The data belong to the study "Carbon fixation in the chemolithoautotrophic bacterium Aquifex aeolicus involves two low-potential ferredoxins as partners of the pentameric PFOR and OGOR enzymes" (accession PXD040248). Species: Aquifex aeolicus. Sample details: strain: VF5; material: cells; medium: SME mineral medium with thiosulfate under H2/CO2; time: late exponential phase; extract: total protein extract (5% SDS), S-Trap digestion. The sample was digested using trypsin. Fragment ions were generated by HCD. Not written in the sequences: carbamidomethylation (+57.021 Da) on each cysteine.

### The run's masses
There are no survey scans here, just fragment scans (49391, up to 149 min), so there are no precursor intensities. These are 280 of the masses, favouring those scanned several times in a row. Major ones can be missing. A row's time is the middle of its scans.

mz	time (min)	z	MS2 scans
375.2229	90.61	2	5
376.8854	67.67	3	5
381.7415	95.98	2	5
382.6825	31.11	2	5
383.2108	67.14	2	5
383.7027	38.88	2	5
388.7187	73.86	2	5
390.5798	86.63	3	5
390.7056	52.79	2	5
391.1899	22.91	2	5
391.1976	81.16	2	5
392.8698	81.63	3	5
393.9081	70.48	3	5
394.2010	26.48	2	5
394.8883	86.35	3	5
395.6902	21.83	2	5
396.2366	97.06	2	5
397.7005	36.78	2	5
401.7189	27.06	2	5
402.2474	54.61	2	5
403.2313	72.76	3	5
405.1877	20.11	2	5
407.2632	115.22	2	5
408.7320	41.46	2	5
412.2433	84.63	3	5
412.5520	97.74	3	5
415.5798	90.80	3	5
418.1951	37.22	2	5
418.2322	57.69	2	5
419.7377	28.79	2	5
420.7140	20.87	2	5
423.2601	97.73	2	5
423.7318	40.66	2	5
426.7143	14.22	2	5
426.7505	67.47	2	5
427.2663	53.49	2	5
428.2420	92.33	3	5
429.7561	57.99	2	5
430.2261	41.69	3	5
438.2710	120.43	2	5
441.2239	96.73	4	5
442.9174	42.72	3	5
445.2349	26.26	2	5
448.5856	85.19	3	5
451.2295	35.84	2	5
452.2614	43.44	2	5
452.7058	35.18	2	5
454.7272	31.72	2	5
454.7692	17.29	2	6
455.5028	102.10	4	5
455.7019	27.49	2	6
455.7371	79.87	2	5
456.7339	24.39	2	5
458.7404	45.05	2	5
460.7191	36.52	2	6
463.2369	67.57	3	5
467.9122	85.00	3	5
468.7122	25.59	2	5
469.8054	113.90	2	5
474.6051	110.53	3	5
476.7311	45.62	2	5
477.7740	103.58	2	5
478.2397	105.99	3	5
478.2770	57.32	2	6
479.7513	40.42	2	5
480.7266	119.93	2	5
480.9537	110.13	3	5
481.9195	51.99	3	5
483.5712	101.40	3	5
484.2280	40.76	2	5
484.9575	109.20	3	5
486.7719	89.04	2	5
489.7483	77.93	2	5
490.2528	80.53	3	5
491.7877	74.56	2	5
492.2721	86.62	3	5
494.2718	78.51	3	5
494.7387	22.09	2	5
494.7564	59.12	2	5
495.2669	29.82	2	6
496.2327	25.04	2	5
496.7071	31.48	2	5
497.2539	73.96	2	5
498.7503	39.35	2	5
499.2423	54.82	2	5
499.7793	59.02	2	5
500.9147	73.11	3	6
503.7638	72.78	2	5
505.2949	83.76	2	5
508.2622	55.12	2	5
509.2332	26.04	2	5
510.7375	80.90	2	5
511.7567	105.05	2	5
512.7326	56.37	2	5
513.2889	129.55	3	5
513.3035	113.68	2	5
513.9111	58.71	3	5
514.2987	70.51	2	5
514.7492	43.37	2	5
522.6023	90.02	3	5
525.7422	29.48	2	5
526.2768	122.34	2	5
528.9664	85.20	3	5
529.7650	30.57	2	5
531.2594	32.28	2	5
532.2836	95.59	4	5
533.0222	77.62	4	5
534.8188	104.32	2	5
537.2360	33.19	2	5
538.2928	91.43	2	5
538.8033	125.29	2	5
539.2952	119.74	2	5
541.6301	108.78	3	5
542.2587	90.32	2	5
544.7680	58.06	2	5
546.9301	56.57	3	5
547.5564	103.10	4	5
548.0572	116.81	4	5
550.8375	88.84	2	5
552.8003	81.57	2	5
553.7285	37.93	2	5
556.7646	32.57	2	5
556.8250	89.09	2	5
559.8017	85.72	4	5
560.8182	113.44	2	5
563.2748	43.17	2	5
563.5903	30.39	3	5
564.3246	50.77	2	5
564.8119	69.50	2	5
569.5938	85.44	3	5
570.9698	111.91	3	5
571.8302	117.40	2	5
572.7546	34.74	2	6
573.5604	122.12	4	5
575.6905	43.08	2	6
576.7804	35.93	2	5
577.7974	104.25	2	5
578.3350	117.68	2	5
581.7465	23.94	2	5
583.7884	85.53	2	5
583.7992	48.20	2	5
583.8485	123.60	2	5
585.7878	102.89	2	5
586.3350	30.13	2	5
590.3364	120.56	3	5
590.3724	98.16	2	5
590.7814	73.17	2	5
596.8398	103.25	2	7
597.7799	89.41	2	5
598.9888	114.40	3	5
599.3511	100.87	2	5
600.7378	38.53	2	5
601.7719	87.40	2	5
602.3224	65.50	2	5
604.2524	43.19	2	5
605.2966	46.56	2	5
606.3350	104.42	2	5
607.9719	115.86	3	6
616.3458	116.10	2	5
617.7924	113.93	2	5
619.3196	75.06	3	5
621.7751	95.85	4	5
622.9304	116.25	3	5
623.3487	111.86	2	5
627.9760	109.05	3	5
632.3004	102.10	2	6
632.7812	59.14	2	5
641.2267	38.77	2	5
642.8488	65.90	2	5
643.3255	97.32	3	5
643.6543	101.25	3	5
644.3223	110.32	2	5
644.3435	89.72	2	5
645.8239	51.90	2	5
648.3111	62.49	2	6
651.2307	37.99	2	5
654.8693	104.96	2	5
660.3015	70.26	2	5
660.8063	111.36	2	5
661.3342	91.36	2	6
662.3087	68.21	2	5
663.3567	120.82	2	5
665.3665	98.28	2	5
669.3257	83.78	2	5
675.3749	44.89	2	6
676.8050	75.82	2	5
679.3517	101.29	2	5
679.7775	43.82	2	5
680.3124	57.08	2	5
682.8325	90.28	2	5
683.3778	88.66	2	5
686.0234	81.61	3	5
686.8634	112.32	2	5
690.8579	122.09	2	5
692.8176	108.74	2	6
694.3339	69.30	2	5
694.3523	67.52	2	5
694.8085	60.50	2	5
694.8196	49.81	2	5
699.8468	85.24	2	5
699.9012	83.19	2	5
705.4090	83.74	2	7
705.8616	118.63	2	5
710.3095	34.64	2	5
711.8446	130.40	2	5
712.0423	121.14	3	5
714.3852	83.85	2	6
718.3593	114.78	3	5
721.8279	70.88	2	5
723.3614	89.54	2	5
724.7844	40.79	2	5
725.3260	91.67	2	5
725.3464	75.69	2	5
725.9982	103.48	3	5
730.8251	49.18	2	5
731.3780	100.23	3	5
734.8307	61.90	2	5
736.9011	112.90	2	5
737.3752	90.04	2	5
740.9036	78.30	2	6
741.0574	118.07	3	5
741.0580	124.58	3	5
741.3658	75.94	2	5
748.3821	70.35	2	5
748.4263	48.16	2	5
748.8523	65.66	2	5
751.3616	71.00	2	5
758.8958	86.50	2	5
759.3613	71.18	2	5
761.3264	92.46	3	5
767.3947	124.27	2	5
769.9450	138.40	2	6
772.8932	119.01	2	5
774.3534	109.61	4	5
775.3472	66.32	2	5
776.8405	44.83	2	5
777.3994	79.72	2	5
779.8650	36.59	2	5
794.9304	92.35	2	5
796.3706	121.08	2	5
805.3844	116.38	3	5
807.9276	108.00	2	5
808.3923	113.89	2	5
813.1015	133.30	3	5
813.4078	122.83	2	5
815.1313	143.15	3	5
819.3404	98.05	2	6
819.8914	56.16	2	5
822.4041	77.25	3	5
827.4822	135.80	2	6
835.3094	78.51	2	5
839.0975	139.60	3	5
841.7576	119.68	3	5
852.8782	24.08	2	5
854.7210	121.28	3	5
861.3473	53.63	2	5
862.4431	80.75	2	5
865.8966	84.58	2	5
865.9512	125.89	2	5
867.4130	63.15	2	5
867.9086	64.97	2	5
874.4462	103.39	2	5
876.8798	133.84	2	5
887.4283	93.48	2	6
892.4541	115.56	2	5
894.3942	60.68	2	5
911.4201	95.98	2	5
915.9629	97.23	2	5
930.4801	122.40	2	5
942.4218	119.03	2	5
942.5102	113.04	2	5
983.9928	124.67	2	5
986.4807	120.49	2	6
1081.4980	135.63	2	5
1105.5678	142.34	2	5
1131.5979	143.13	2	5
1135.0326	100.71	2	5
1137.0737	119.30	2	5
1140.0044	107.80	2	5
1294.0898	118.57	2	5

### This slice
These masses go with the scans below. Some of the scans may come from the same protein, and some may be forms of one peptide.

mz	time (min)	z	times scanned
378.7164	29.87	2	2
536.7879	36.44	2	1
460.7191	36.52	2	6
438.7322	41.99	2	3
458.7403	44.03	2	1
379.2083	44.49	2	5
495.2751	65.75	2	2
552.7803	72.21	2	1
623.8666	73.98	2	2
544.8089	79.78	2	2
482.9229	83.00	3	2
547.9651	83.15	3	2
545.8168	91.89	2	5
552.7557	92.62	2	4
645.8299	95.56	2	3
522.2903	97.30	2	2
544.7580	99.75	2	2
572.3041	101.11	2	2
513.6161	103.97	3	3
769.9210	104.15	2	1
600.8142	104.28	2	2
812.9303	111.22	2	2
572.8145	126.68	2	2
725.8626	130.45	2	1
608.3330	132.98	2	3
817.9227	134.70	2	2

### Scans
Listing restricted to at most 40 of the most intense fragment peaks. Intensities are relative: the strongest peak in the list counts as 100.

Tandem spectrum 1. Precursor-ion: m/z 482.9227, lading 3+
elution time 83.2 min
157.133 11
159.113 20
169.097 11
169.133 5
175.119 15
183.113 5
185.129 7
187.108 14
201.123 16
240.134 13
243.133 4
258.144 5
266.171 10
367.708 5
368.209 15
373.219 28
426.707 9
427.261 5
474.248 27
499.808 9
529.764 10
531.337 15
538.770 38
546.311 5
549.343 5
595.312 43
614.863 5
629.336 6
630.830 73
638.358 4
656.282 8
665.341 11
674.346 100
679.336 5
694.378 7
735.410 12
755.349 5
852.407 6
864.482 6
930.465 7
Shortlist: {"VSALESDVDSLRR": "high, 99%"}
Fragment assignments: y1 at 175.119, y4 at 531.337, y4 2+ at 266.171, y6 2+ at 373.219, y8 2+ at 474.248, y9 2+ at 538.770, y10 2+ at 595.312, y11 2+ at 630.830, y12 2+ at 674.346, b2 at 187.108, b3 at 258.144, y5-NH3 at 629.336, y8-NH3 at 930.465, y9-H2O 2+ at 529.764, y12-H2O 2+ at 665.341, b2-H2O at 169.097, b3-H2O at 240.134, a2 at 159.113, int(AL-CO) at 157.133, int(SL-H2O) at 183.113, int(AL) at 185.129, int(SL) at 201.123, int(LE) at 243.133

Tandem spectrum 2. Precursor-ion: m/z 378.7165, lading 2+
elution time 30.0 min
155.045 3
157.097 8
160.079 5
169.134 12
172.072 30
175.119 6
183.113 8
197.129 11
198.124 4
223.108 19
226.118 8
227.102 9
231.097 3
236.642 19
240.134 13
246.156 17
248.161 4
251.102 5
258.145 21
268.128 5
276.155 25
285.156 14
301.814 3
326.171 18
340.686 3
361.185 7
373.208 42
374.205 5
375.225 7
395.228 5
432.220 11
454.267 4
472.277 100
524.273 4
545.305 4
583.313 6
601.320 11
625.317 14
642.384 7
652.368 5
Shortlist: {"NGIPVEK": "high, 99%"}
Fragment assignments: y2 at 276.155, y3 at 375.225, y4 at 472.277, y4 2+ at 236.642, y6 at 642.384, b2 at 172.072, b3 at 285.156, y2-H2O at 258.145, y4-H2O at 454.267, b2-NH3 at 155.045, b3-NH3 at 268.128, int(PV-CO) at 169.134, int(PV) at 197.129, int(PVE) at 326.171

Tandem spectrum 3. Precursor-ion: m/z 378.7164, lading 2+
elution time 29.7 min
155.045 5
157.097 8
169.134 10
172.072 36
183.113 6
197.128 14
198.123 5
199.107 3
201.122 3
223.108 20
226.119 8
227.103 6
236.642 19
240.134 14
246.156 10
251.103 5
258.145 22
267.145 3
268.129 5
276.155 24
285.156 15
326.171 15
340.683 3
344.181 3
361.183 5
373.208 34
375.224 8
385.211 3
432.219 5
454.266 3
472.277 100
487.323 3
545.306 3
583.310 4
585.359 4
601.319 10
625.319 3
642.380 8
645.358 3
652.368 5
The same precursor as scan 2 and at about the same time. Recurring here: that scan's b2, b3, y2, y3, y4, y4 2+ and y6.
Shortlist: {"NGIPVEK": "high, 99%"}
Fragment assignments: y2 at 276.155, y3 at 375.224, y4 at 472.277, y4 2+ at 236.642, y5 at 585.359, y6 at 642.380, b2 at 172.072, b3 at 285.156, y2-H2O at 258.145, y4-H2O at 454.266, b2-NH3 at 155.045, b3-H2O at 267.145, b3-NH3 at 268.129, int(PV-CO) at 169.134, int(PV) at 197.128, int(PVE) at 326.171

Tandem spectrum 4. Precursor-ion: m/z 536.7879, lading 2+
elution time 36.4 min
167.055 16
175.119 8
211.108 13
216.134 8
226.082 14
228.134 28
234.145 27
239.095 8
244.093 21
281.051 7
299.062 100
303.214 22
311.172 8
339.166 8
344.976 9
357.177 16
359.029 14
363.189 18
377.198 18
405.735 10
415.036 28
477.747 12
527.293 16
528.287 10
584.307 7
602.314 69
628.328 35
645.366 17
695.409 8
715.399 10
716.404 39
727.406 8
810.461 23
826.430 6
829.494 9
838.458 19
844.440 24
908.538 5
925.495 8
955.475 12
Shortlist: {"ENIANLDKR": "medium, 80%"}
Fragment assignments: y1 at 175.119, y2 at 303.214, y5 at 645.366, y6 at 716.404, y7 at 829.494, b2 at 244.093, b3 at 357.177, b2-H2O at 226.082, b3-H2O at 339.166

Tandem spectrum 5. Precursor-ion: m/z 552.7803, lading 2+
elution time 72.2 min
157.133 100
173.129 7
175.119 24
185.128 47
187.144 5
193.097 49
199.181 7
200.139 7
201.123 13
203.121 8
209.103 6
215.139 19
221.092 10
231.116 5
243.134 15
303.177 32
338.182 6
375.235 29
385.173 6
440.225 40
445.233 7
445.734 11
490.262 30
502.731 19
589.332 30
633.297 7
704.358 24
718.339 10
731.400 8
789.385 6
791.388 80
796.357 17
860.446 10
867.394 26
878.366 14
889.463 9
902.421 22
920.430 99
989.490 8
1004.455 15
Shortlist: {"ALESDVDSLR": "high, 99%"}
Fragment assignments: y1 at 175.119, y3 at 375.235, y4 at 490.262, y5 at 589.332, y6 at 704.358, y7 at 791.388, y8 at 920.430, b2 at 185.128, y8-H2O at 902.421, a2 at 157.133, int(SL-CO) at 173.129, int(SL) at 201.123, int(LE-CO) at 215.139, int(LE) at 243.134

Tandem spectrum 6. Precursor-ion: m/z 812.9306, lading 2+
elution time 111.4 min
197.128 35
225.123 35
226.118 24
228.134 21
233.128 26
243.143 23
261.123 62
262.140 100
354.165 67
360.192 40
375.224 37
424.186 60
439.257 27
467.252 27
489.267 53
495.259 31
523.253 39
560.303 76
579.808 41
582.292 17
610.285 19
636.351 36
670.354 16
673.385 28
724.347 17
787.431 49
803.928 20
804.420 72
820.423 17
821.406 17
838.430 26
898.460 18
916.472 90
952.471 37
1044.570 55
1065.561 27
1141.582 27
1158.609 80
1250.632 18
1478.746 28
Shortlist: {"[Gln->pyro-Glu]-QIEINKENIANLDK": "high, 99%"}
Fragment assignments: y2 at 262.140, y3 at 375.224, y4 at 489.267, y5 at 560.303, y6 at 673.385, y7 at 787.431, y8 at 916.472, y9 at 1044.570, y10 at 1158.609, y10 2+ at 579.808, y11 2+ at 636.351, b2 at 225.123, b3 at 354.165, b4 at 467.252, b7 at 838.430, b8 at 952.471, b9 at 1065.561, b11 at 1250.632, b13 at 1478.746, y8-H2O at 898.460, y10-NH3 at 1141.582, b7-H2O at 820.423, b7-NH3 at 821.406, a2 at 197.128, a4 at 439.257, precursor-H2O 2+ at 803.928, precursor-NH3 2+ at 804.420, int(IN) at 228.134, int(NK) at 243.143

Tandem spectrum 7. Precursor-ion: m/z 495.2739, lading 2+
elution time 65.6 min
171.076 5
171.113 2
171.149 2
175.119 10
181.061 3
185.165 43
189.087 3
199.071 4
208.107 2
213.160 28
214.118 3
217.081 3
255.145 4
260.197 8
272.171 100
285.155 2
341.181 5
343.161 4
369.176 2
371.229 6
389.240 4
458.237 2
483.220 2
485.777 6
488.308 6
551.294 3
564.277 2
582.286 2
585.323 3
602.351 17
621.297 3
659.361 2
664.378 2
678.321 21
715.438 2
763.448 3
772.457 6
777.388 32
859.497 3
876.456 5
Shortlist: {"IVVGYADPR": "high, 99%"}
Fragment assignments: y1 at 175.119, y2 at 272.171, y4 at 458.237, y5 at 621.297, y6 at 678.321, y7 at 777.388, y8 at 876.456, b2 at 213.160, y2-NH3 at 255.145, a2 at 185.165
Probably co-isolated: ESGLNVEIK (2+, m/z 494.77): b2 at 217.081, y2 at 260.197, y3 at 389.240, y4 at 488.308, y5 at 602.351, y6 at 715.438, y7 at 772.457

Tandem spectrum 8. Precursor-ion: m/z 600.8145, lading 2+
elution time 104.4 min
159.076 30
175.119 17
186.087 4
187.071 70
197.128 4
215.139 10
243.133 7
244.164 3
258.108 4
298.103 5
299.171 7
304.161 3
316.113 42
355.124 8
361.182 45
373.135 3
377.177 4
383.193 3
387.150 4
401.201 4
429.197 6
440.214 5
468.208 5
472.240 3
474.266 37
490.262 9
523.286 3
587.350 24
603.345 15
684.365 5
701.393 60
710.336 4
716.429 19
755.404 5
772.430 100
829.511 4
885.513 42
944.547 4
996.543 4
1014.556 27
Shortlist: {"GEELANLIGER": "high, 99%"}
Fragment assignments: y1 at 175.119, y2 at 304.161, y3 at 361.182, y4 at 474.266, y5 at 587.350, y6 at 701.393, y7 at 772.430, y8 at 885.513, y9 at 1014.556, b2 at 187.071, b3 at 316.113, b4 at 429.197, y6-NH3 at 684.365, y7-NH3 at 755.404, y9-H2O at 996.543, b3-H2O at 298.103, b7-NH3 at 710.336, a2 at 159.076, a4 at 401.201, int(AN) at 186.087, int(EL-CO) at 215.139, int(EL) at 243.133, int(LAN) at 299.171

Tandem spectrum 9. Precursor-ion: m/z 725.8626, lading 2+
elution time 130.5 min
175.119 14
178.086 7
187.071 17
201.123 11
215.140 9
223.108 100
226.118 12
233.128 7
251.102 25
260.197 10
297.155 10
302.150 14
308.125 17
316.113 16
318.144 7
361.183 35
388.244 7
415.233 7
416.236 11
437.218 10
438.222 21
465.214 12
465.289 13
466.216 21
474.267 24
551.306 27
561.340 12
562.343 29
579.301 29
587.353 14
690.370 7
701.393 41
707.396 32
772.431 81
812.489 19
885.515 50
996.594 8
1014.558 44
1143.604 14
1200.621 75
Compared with scan 8, this peptide measures about 250.10 Da heavier. Shared peaks include that scan's y1, y3, y4, y5, y6, y7, y8 and y9.
Shortlist: {"SYGEELANLIGER": "high, 99%"}
Fragment assignments: y1 at 175.119, y3 at 361.183, y4 at 474.267, y5 at 587.353, y6 at 701.393, y7 at 772.431, y8 at 885.515, y9 at 1014.558, y10 at 1143.604, y11 at 1200.621, b2 at 251.102, b3 at 308.125, a2 at 223.108, int(GE) at 187.071, int(GEE) at 316.113

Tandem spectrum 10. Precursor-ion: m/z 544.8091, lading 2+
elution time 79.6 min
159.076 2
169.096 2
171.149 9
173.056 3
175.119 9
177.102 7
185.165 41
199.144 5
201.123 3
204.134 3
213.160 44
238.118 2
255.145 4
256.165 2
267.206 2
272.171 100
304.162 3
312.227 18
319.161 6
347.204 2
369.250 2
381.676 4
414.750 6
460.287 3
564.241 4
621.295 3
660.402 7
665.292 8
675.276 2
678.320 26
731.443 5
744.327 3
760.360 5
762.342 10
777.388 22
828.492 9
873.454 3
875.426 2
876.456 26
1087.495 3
Against scan 7, this peptide measures about 99.07 Da heavier. The peaks in common include scan 7's y1, y2, y5, y6, y7 and y8. Shifted by that mass: scan 7's b2 to 312.227 (b3 here).
Shortlist: {"VIVVGYADPR": "high, 99%"}
Fragment assignments: y1 at 175.119, y2 at 272.171, y5 at 621.295, y6 at 678.320, y7 at 777.388, y8 at 876.456, b2 at 213.160, b3 at 312.227, y2-NH3 at 255.145, y7-NH3 at 760.360, a2 at 185.165, int(VV-CO) at 171.149, int(VV) at 199.144, int(VVG) at 256.165, int(IVVG) at 369.250
Probably co-isolated: GFSQKPDIPTMEER (3+, m/z 545.60): y2 at 304.162, y4 at 564.241, y5 at 665.292, y6 at 762.342, y7 at 875.426

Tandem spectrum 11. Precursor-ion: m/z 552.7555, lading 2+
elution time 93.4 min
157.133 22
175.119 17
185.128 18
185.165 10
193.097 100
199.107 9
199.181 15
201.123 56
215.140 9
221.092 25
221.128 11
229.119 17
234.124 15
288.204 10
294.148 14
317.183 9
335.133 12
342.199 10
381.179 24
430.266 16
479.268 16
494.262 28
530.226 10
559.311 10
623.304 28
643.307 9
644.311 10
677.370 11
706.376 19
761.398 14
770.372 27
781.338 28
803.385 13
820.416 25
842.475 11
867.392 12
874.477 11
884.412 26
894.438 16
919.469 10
Shortlist: {"GYNFELSM[Oxidation]K": "high, 99%"}
Fragment assignments: y2 at 294.148, y3 at 381.179, y4 at 494.262, y5 at 623.304, y6 at 770.372, y7 at 884.412, b2 at 221.092, b3 at 335.133, y3-CH4SO at 317.183, y4-CH4SO at 430.266, y6-CH4SO at 706.376, y7-CH4SO at 820.416, y7-NH3 at 867.392, a2 at 193.097

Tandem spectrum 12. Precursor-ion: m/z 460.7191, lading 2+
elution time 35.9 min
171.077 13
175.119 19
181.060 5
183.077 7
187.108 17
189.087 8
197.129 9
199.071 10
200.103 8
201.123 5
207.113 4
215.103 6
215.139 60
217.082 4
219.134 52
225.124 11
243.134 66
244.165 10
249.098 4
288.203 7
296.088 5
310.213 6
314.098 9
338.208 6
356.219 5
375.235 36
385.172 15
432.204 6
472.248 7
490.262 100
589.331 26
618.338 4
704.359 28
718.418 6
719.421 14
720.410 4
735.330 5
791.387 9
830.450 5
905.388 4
Compared with scan 5, the neutral mass is about 184.12 Da lighter. The peaks in common include that scan's y1, y3, y4, y5, y6 and y7.
Shortlist: {"ESDVDSLR": "high, 99%"}
Fragment assignments: y1 at 175.119, y2 at 288.203, y3 at 375.235, y4 at 490.262, y5 at 589.331, y6 at 704.359, y7 at 791.387, b2 at 217.082, y4-H2O at 472.248, b2-H2O at 199.071, b3-H2O at 314.098, a2 at 189.087, int(DV-CO) at 187.108, int(SL) at 201.123, int(DV) at 215.103

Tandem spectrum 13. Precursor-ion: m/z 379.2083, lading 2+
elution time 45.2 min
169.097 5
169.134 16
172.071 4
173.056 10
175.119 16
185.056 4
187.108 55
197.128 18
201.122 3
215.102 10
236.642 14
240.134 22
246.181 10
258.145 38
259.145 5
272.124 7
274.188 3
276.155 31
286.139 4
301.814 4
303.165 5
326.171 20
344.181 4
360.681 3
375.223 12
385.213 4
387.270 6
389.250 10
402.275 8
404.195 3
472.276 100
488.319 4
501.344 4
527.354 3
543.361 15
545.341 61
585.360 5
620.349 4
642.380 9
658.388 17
Against scan 2, this peptide measures about 0.98 Da heavier. Recurring here: scan 2's y2, y3, y4, y4 2+ and y6. Shifted by that mass: scan 2's b2 to 173.056, b3 to 286.139.
Shortlist: {"N[Deamidated]GIPVEK": "high, 99%"}
Fragment assignments: y2 at 276.155, y3 at 375.223, y4 at 472.276, y4 2+ at 236.642, y5 at 585.360, y6 at 642.380, b2 at 173.056, b3 at 286.139, a3 at 258.145, int(PVE) at 326.171

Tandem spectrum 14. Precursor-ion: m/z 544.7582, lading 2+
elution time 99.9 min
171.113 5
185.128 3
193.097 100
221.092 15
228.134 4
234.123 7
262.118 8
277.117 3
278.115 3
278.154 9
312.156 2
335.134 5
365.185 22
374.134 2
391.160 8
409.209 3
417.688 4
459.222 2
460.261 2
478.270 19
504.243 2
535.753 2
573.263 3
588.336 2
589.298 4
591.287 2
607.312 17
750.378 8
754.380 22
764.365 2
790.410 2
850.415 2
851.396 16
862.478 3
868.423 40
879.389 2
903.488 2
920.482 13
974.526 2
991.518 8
Compared with scan 11, the neutral mass is about 15.99 Da lighter. Shared peaks include that scan's b2 and b3. Shifted by that mass: that scan's y2 to 278.154, y3 to 365.185, y4 to 478.270, y5 to 607.312, y6 to 754.380.
Shortlist: {"GYNFELSMK": "high, 99%"}
Fragment assignments: y2 at 278.154, y3 at 365.185, y4 at 478.270, y5 at 607.312, y6 at 754.380, y7 at 868.423, b2 at 221.092, b3 at 335.134, y4-H2O at 460.261, y5-H2O at 589.298, y7-H2O at 850.415, y7-NH3 at 851.396, a2 at 193.097, precursor-H2O 2+ at 535.753, int(NF-CO) at 234.123, int(NF) at 262.118, int(FE) at 277.117, int(YN) at 278.115, int(NFE) at 391.160, int(NFEL) at 504.243

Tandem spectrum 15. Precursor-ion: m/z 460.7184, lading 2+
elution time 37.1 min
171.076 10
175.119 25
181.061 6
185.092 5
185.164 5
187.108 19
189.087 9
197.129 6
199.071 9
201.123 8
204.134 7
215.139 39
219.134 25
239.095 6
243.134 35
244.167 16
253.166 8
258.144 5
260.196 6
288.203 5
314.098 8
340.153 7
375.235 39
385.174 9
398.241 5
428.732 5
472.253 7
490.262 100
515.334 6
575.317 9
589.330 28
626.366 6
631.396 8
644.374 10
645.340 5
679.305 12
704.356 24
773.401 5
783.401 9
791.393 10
The same precursor as scan 12. The peaks in common include that scan's y1, y2, y3, y4, y5, y6 and y7.
Shortlist: {"ESDVDSLR": "high, 99%"}
Fragment assignments: y1 at 175.119, y2 at 288.203, y3 at 375.235, y4 at 490.262, y5 at 589.330, y6 at 704.356, y7 at 791.393, y4-H2O at 472.253, b2-H2O at 199.071, b3-H2O at 314.098, a2 at 189.087, int(SL) at 201.123

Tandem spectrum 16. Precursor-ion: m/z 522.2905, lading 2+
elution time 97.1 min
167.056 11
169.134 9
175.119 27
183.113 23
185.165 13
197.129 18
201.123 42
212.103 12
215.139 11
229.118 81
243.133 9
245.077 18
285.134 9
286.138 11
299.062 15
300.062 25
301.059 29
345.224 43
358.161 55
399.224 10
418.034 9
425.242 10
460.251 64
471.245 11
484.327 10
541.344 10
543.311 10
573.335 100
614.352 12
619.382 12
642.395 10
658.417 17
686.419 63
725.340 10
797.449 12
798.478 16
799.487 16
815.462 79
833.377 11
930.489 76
Shortlist: {"LDELIDAVR": "high, 99%"}
Fragment assignments: y1 at 175.119, y3 at 345.224, y4 at 460.251, y5 at 573.335, y6 at 686.419, y7 at 815.462, y8 at 930.489, b2 at 229.118, b3 at 358.161, b4 at 471.245, y7-H2O at 797.449, a2 at 201.123, int(EL-CO) at 215.139, int(EL) at 243.133, int(DE) at 245.077, int(DAV) at 286.138, int(IDAV) at 399.224

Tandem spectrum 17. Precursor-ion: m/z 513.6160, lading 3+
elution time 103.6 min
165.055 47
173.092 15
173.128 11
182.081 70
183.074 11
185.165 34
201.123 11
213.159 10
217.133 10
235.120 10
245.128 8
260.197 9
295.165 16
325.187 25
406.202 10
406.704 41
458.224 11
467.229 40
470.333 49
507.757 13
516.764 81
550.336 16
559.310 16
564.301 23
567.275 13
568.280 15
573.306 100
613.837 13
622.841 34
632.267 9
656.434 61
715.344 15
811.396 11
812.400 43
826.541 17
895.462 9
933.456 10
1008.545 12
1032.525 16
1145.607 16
Shortlist: {"HPEQRAVDVIVLY": "high, 99%"}
Fragment assignments: y1 at 182.081, y2 at 295.165, b2 at 235.120, b8 at 933.456, b8 2+ at 467.229, b9 at 1032.525, b9 2+ at 516.764, b10 at 1145.607, b10 2+ at 573.306, b11 2+ at 622.841, b8-H2O 2+ at 458.224, b9-H2O 2+ at 507.757, b10-H2O 2+ at 564.301, b11-H2O 2+ at 613.837, int(VI-CO) at 185.165, int(VI) at 213.159

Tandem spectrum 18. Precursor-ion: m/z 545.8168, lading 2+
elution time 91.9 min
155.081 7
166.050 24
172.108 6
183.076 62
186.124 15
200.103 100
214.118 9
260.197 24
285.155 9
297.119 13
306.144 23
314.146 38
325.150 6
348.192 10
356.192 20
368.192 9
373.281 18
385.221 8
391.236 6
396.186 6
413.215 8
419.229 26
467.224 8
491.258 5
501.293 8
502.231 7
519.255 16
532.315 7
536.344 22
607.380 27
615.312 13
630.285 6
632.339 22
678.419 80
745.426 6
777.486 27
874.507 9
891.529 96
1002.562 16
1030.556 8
Shortlist: {"AQNVAAYLIK": "high, 99%"}
Fragment assignments: y2 at 260.197, y3 at 373.281, y4 at 536.344, y5 at 607.380, y6 at 678.419, y7 at 777.486, y8 at 891.529, b2 at 200.103, b3 at 314.146, b4 at 413.215, y8-NH3 at 874.507, y9-NH3 at 1002.562, b2-NH3 at 183.076, b3-NH3 at 297.119, b4-NH3 at 396.186, b5-NH3 at 467.224, a2 at 172.108, a4 at 385.221, int(NV-CO) at 186.124, int(NV) at 214.118, int(NVA) at 285.155, int(AAY) at 306.144, int(AYL) at 348.192, int(NVAA) at 356.192, int(AAYL) at 419.229

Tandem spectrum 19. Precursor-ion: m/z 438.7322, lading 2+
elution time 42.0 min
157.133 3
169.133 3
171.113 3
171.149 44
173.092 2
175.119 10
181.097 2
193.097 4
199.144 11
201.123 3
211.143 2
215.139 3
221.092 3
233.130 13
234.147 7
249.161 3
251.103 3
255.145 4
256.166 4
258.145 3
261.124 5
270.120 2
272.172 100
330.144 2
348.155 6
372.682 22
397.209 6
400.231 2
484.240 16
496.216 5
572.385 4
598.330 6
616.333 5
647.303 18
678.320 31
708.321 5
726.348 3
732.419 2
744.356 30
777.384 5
Compared with scan 7, this peptide measures about 113.08 Da lighter. The peaks in common include scan 7's y1, y2, y6 and y7.
Shortlist: {"VVGYADPR": "fairly high, 95%"}
Fragment assignments: y1 at 175.119, y2 at 272.172, y6 at 678.320, y7 at 777.384, b2 at 199.144, b3 at 256.166, y2-NH3 at 255.145, a2 at 171.149, int(GY-CO) at 193.097, int(GY) at 221.092

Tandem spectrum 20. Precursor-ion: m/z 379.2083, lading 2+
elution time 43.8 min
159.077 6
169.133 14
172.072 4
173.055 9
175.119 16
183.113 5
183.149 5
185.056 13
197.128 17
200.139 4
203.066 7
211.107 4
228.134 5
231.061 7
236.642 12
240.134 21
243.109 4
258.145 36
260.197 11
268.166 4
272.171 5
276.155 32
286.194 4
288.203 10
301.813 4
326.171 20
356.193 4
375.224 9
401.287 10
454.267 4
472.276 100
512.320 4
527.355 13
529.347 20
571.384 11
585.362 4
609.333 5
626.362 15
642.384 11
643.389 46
The same precursor as scan 13. The peaks in common include that scan's b2, y2, y3, y4, y4 2+, y5 and y6.
Shortlist: {"N[Deamidated]GIPVEK": "high, 99%"}
Fragment assignments: y2 at 276.155, y3 at 375.224, y4 at 472.276, y4 2+ at 236.642, y5 at 585.362, y6 at 642.384, b2 at 173.055, y4-H2O at 454.267, a3 at 258.145, int(PV-CO) at 169.133, int(PV) at 197.128, int(GIP) at 268.166, int(PVE) at 326.171

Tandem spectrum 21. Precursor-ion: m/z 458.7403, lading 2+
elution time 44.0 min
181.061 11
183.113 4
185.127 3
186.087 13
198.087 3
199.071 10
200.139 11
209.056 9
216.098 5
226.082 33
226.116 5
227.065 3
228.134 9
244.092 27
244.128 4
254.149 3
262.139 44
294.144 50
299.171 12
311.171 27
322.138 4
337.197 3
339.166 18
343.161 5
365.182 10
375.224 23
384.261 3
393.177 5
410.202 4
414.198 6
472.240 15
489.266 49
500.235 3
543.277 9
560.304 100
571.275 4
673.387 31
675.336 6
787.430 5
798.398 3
Compared with scan 6, this peptide measures about 708.38 Da lighter. The peaks in common include that scan's y2, y3, y4, y5, y6 and y7. Shifted by that mass: scan 6's b8 to 244.092 (b2 here).
Shortlist: {"ENIANLDK": "high, 99%"}
Fragment assignments: y2 at 262.139, y3 at 375.224, y4 at 489.266, y5 at 560.304, y6 at 673.387, y6 2+ at 337.197, y7 at 787.430, b2 at 244.092, y2-H2O at 244.128, y4-NH3 at 472.240, y5-NH3 at 543.277, b2-H2O at 226.082, b2-NH3 at 227.065, b3-H2O at 339.166, b4-H2O at 410.202, a2 at 216.098, int(IA) at 185.127, int(AN) at 186.087, int(NI-CO) at 200.139, int(NI) at 228.134, int(NIA) at 299.171, int(NLD) at 343.161, int(ANLD) at 414.198

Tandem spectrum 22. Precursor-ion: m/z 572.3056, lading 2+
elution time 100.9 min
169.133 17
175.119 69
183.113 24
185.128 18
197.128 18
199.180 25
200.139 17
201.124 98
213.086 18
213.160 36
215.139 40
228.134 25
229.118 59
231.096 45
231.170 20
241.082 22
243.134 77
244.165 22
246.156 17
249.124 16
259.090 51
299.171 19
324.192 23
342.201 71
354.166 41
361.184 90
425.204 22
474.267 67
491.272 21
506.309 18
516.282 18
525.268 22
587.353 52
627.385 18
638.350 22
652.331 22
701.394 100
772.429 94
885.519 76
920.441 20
Relative to scan 8, this peptide measures about 57.02 Da lighter. Recurring here: scan 8's y1, y3, y4, y5, y6, y7 and y8. Moved by the same mass: that scan's b3 to 259.090 (b2 here).
Shortlist: {"EELANLIGER": "high, 99%"}
Fragment assignments: y1 at 175.119, y3 at 361.184, y4 at 474.267, y5 at 587.353, y6 at 701.394, y7 at 772.429, y8 at 885.519, b2 at 259.090, b2-H2O at 241.082, b3-H2O at 354.166, b4-H2O at 425.204, b6-H2O at 652.331, a2 at 231.096, int(LA) at 185.128, int(NL-CO) at 200.139, int(EL-CO) at 215.139, int(NL) at 228.134, int(EL) at 243.134, int(LAN) at 299.171

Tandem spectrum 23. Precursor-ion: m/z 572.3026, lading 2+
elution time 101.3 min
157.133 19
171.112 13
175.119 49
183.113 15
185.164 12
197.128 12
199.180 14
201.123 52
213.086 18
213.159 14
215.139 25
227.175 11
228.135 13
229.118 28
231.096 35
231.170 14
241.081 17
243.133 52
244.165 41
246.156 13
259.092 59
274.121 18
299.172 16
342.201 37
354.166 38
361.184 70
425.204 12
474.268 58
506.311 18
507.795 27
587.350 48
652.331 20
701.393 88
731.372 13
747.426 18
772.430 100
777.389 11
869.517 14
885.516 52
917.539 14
The same precursor as scan 22 and at about the same time. Recurring here: scan 22's b2, y1, y3, y4, y5, y6, y7 and y8.
Shortlist: {"EELANLIGER": "high, 99%"}
Fragment assignments: y1 at 175.119, y3 at 361.184, y4 at 474.268, y5 at 587.350, y6 at 701.393, y7 at 772.430, y8 at 885.516, b2 at 259.092, b2-H2O at 241.081, b3-H2O at 354.166, b4-H2O at 425.204, b6-H2O at 652.331, a2 at 231.096, int(IG) at 171.112, int(LI-CO) at 199.180, int(EL-CO) at 215.139, int(LI) at 227.175, int(NL) at 228.135, int(EL) at 243.133, int(LAN) at 299.172

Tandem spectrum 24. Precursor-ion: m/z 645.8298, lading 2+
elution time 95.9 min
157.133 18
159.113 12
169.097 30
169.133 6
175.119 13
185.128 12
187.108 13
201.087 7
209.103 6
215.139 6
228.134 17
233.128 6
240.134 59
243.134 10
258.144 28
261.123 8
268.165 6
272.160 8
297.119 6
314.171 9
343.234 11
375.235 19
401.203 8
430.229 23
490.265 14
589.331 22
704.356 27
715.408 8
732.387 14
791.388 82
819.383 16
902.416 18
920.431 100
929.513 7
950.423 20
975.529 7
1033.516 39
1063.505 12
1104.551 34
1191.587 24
Relative to scan 1, this peptide measures about 156.10 Da lighter. Shared peaks include scan 1's b2, b3 and y1. Shifted by that mass: that scan's y4 to 375.235 (y3 here).
Shortlist: {"VSALESDVDSLR": "high, 99%"}
Fragment assignments: y1 at 175.119, y3 at 375.235, y4 at 490.265, y5 at 589.331, y6 at 704.356, y7 at 791.388, y8 at 920.431, y9 at 1033.516, y10 at 1104.551, y11 at 1191.587, b2 at 187.108, b3 at 258.144, y8-H2O at 902.416, b2-H2O at 169.097, b3-H2O at 240.134, a2 at 159.113, int(AL-CO) at 157.133, int(AL) at 185.128, int(LE-CO) at 215.139, int(LE) at 243.134, int(SAL) at 272.160, int(ALE) at 314.171, int(SALE) at 401.203

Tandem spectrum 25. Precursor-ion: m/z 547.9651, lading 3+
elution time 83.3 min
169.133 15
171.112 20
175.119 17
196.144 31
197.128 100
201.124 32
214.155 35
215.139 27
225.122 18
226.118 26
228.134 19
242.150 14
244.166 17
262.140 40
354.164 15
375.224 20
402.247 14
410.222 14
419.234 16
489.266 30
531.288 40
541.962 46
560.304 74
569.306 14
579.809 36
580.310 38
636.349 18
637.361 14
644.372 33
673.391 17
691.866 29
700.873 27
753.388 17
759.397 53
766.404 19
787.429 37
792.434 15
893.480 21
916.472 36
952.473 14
Against scan 6, the neutral mass is about 17.03 Da heavier. Recurring here: that scan's y3, y4, y5, y6, y7, y8, y10 2+ and y11 2+. Shifted by that mass: scan 6's b2 to 242.150.
Shortlist: {"QIEINKENIANLDK": "high, 99%"}
Fragment assignments: y2 at 262.140, y3 at 375.224, y4 at 489.266, y5 at 560.304, y6 at 673.391, y7 at 787.429, y8 at 916.472, y10 2+ at 579.809, y11 2+ at 636.349, y12 2+ at 700.873, b2 at 242.150, y12-H2O 2+ at 691.866, b2-NH3 at 225.122, b3-NH3 at 354.164, b5-H2O at 580.310, b8-NH3 at 952.473, a2 at 214.155, precursor-H2O 3+ at 541.962, int(IN) at 228.134

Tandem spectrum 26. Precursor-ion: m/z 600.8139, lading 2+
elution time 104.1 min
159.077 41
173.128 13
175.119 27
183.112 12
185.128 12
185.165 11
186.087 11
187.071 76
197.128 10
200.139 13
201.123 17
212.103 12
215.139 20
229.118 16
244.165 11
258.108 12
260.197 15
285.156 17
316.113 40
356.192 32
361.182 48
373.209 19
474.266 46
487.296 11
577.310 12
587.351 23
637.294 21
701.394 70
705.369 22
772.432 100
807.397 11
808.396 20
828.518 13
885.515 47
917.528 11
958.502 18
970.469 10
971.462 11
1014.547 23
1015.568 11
The same precursor as scan 8 and at about the same time. Shared peaks include that scan's b3, y1, y3, y4, y5, y6, y7 and y8.
Shortlist: {"GEELANLIGER": "high, 99%"}
Fragment assignments: y1 at 175.119, y3 at 361.182, y4 at 474.266, y5 at 587.351, y6 at 701.394, y7 at 772.432, y8 at 885.515, b2 at 187.071, b3 at 316.113, a2 at 159.077, int(LA) at 185.128, int(AN) at 186.087

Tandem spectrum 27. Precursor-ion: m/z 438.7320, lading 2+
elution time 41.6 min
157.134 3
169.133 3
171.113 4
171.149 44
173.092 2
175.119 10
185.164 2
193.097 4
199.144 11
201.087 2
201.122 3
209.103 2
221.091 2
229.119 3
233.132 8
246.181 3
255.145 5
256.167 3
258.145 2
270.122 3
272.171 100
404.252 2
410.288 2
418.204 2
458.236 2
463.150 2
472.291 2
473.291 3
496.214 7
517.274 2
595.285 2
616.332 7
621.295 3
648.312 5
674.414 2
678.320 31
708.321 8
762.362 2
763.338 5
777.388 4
The same precursor as scan 19 and at about the same time. Shared peaks include scan 19's b2, b3, y1, y2, y6 and y7.
Shortlist: {"VVGYADPR": "high, 99%"}
Fragment assignments: y1 at 175.119, y2 at 272.171, y4 at 458.236, y5 at 621.295, y6 at 678.320, y7 at 777.388, b2 at 199.144, b3 at 256.167, y2-NH3 at 255.145, a2 at 171.149, int(GY-CO) at 193.097, int(GY) at 221.091

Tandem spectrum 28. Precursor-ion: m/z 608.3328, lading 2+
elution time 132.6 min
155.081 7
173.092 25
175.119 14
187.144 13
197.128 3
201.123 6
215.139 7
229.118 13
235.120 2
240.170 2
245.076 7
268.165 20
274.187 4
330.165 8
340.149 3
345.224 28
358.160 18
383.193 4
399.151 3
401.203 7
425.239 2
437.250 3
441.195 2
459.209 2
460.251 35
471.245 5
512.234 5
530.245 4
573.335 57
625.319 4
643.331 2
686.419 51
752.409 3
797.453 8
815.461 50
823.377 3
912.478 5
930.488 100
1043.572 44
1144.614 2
Relative to scan 16, the neutral mass is about 172.08 Da heavier. Shared peaks include that scan's y1, y3, y4, y5, y6, y7 and y8. Shifted by that mass: that scan's b2 to 401.203 (b4 here), b3 to 530.245 (b5 here), b4 to 643.331 (b6 here).
Shortlist: {"ATLDELIDAVR": "high, 99%"}
Fragment assignments: y1 at 175.119, y2 at 274.187, y3 at 345.224, y4 at 460.251, y5 at 573.335, y6 at 686.419, y7 at 815.461, y8 at 930.488, y9 at 1043.572, y10 at 1144.614, b2 at 173.092, b4 at 401.203, b5 at 530.245, b6 at 643.331, y7-H2O at 797.453, y8-H2O at 912.478, b2-H2O at 155.081, b3-H2O at 268.165, b4-H2O at 383.193, b5-H2O at 512.234, b6-H2O at 625.319, int(TL-CO) at 187.144, int(TL-H2O) at 197.128, int(LD-CO) at 201.123, int(TL) at 215.139, int(LD) at 229.118, int(DE) at 245.076, int(TLD) at 330.165, int(LDE-H2O) at 340.149, int(LDE) at 358.160, int(TLDE) at 459.209, int(LDEL) at 471.245

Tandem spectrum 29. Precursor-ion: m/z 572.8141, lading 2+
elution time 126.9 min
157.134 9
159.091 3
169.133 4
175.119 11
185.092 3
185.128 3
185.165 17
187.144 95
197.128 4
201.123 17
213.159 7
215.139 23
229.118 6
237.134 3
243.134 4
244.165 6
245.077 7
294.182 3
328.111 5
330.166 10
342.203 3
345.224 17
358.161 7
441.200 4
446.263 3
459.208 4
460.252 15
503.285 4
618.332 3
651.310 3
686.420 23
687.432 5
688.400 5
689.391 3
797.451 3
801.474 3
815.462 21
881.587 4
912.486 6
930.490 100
Compared with scan 28, the neutral mass is about 71.04 Da lighter. The peaks in common include that scan's y1, y3, y4, y6, y7 and y8. Shifted by that mass: scan 28's b4 to 330.166 (b3 here), b5 to 459.208 (b4 here).
Shortlist: {"TLDELIDAVR": "high, 99%"}
Fragment assignments: y1 at 175.119, y3 at 345.224, y4 at 460.252, y6 at 686.420, y7 at 815.462, y8 at 930.490, b2 at 215.139, b3 at 330.166, b4 at 459.208, y7-H2O at 797.451, y8-H2O at 912.486, b2-H2O at 197.128, b4-H2O at 441.200, a2 at 187.144, int(LD-CO) at 201.123, int(LD) at 229.118, int(EL) at 243.134, int(DE) at 245.077, int(LID) at 342.203, int(LDE) at 358.161

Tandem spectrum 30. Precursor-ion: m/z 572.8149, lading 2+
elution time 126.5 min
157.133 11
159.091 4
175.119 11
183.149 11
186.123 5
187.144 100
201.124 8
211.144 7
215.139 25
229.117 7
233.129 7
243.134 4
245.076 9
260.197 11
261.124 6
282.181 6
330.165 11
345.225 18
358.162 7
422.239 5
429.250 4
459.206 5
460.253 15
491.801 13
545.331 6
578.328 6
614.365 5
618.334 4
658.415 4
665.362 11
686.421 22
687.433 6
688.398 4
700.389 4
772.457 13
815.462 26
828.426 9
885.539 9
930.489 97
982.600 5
The same precursor as scan 29 and at about the same time. The peaks in common include that scan's b3, b4, y1, y3, y4, y6, y7 and y8.
Shortlist: {"TLDELIDAVR": "high, 99%"}
Fragment assignments: y1 at 175.119, y3 at 345.225, y4 at 460.253, y6 at 686.421, y7 at 815.462, y8 at 930.489, b2 at 215.139, b3 at 330.165, b4 at 459.206, a2 at 187.144, int(LD-CO) at 201.124, int(LD) at 229.117, int(EL) at 243.134, int(DE) at 245.076, int(LDE) at 358.162

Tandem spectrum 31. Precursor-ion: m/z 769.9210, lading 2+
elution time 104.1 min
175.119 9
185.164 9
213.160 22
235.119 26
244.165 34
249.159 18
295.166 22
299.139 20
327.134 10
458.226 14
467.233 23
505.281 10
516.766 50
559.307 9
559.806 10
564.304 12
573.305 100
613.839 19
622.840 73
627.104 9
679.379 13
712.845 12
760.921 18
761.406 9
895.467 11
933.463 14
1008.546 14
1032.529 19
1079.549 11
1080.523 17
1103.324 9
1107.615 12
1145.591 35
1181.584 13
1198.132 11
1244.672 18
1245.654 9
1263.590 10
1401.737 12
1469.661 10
The same neutral mass as scan 17, at another charge. The peaks in common include that scan's b8, b8 2+, b9, b9 2+, b10, b10 2+, b11 2+ and y2.
Shortlist: {"HPEQRAVDVIVLY": "high, 98%"}
Fragment assignments: y2 at 295.166, b2 at 235.119, b8 at 933.463, b8 2+ at 467.233, b9 at 1032.529, b9 2+ at 516.766, b10 at 1145.591, b10 2+ at 573.305, b11 at 1244.672, b11 2+ at 622.840, b12 2+ at 679.379, b8-H2O 2+ at 458.226, b10-H2O 2+ at 564.304, b11-H2O 2+ at 613.839, precursor-H2O 2+ at 760.921, precursor-NH3 2+ at 761.406, int(VI-CO) at 185.164, int(VI) at 213.160

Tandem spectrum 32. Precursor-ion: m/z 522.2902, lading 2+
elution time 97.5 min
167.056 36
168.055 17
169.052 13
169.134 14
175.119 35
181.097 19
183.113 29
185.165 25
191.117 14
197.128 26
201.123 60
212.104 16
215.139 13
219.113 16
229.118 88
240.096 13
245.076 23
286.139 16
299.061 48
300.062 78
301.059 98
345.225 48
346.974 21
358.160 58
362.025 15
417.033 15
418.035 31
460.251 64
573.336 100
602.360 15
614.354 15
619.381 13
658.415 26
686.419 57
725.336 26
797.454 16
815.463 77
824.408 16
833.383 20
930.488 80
The same precursor as scan 16 and at about the same time. Shared peaks include that scan's b3, y1, y3, y4, y5, y6, y7 and y8.
Shortlist: {"LDELIDAVR": "high, 99%"}
Fragment assignments: y1 at 175.119, y3 at 345.225, y4 at 460.251, y5 at 573.336, y6 at 686.419, y7 at 815.463, y8 at 930.488, b2 at 229.118, b3 at 358.160, y7-H2O at 797.454, a2 at 201.123, int(DE) at 245.076, int(DAV) at 286.139

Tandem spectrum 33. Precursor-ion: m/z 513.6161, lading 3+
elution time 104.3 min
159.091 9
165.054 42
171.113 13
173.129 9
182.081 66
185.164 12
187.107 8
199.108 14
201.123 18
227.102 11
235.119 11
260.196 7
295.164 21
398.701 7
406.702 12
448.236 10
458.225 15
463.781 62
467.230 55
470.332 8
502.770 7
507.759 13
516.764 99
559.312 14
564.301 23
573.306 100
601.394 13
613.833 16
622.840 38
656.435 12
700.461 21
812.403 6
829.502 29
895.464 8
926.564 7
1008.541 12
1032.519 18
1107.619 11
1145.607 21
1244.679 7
Same precursor as scan 17. The peaks in common include scan 17's b8 2+, b9, b9 2+, b10, b10 2+, b11 2+, y1 and y2.
Shortlist: {"HPEQRAVDVIVLY": "high, 99%"}
Fragment assignments: y1 at 182.081, y2 at 295.164, b2 at 235.119, b8 2+ at 467.230, b9 at 1032.519, b9 2+ at 516.764, b10 at 1145.607, b10 2+ at 573.306, b11 at 1244.679, b11 2+ at 622.840, b8-H2O 2+ at 458.225, b9-H2O 2+ at 507.759, b10-H2O 2+ at 564.301, b11-H2O 2+ at 613.833, int(AV) at 171.113, int(PE-CO) at 199.108, int(PE) at 227.102

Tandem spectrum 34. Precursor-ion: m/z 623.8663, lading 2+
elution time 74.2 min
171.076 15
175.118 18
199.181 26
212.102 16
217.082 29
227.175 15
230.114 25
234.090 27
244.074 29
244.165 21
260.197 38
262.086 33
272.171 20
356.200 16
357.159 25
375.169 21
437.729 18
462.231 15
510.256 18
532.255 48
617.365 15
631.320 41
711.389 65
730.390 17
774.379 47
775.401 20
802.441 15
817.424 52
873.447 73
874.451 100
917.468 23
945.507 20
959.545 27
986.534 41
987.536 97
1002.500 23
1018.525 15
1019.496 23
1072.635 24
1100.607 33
Shortlist: {"RAQNVAAYLIK": "fairly high, 95%"}
Fragment assignments: y2 at 260.197, b3 at 356.200, b7 at 711.389, b8 at 874.451, b8 2+ at 437.729, b9 at 987.536, b10 at 1100.607, a9 at 959.545
Probably co-isolated: CTIVEICQPK (2+, m/z 624.31): y2 at 244.165, b2 at 262.086, b3 at 375.169, y4 at 532.255, y6 at 774.379, y7 at 873.447, y8 at 986.534

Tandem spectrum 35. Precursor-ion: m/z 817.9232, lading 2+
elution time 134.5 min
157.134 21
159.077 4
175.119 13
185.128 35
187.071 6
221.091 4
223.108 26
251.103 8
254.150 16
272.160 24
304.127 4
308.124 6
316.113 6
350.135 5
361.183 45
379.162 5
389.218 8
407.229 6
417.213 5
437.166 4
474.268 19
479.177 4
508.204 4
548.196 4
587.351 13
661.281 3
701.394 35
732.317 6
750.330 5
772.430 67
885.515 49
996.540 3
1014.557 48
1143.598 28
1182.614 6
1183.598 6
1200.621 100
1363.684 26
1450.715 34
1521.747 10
Against scan 9, this peptide measures about 184.12 Da heavier. Recurring here: that scan's y4, y5, y6, y7, y8, y9, y10 and y11.
Shortlist: {"IASYGEELANLIGER": "high, 99%"}
Fragment assignments: y1 at 175.119, y3 at 361.183, y4 at 474.268, y5 at 587.351, y6 at 701.394, y7 at 772.430, y8 at 885.515, y9 at 1014.557, y10 at 1143.598, y11 at 1200.621, y12 at 1363.684, y13 at 1450.715, y14 at 1521.747, b2 at 185.128, b3 at 272.160, b7 at 750.330, y9-H2O at 996.540, y11-H2O at 1182.614, y11-NH3 at 1183.598, b3-H2O at 254.150, b4-H2O at 417.213, b7-H2O at 732.317, a2 at 157.134, int(AS) at 159.077, int(GE) at 187.071, int(YG) at 221.091, int(SY-CO) at 223.108, int(SY) at 251.103, int(SYG) at 308.124, int(GEE) at 316.113, int(YGE) at 350.135, int(ASYG) at 379.162, int(SYGE) at 437.166, int(YGEE) at 479.177

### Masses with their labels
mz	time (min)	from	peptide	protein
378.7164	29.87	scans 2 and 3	NGIPVEK	pal
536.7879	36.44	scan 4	ENIANLDKR (uncertain)	pal, if the peptide is right
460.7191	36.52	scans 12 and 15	ESDVDSLR	pal
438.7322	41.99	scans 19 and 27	VVGYADPR	pal
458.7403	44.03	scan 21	ENIANLDK	pal
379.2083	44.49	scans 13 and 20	N[Deamidated]GIPVEK	pal
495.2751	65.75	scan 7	IVVGYADPR	pal
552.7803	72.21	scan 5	ALESDVDSLR	pal
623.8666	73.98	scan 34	RAQNVAAYLIK	pal
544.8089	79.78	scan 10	VIVVGYADPR	pal
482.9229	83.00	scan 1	VSALESDVDSLRR	pal
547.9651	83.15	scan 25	QIEINKENIANLDK	pal
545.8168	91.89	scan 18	AQNVAAYLIK	pal
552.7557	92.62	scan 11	GYNFELSM[Oxidation]K	pal
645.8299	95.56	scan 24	VSALESDVDSLR	pal
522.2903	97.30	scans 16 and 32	LDELIDAVR	pal
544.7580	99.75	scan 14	GYNFELSMK	pal
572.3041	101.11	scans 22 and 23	EELANLIGER	pal
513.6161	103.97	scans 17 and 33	HPEQRAVDVIVLY	pal
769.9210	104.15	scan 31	HPEQRAVDVIVLY	pal
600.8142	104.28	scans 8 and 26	GEELANLIGER	pal
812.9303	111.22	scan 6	[Gln->pyro-Glu]-QIEINKENIANLDK	pal
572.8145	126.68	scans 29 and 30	TLDELIDAVR	pal
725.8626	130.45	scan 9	SYGEELANLIGER	pal
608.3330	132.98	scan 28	ATLDELIDAVR	pal
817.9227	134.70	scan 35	IASYGEELANLIGER	pal

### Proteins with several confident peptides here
- Scans 1, 2, 3, 5, 6, 7, 8, 9, 10, 11, 12, 13, 14, 15, 16, 17, 18, 19, 20, 21, 22, 23, 24, 25, 26, 27, 28, 29, 30, 31, 32, 33, 34 and 35: 21 peptides of Peptidoglycan associated lipoprotein (pal, O67903). These scans cover residues 53-66, 68-80, 117-127, 134-143, 147-173 and 176-203 of its 203 residues. Scan 4 may belong here too.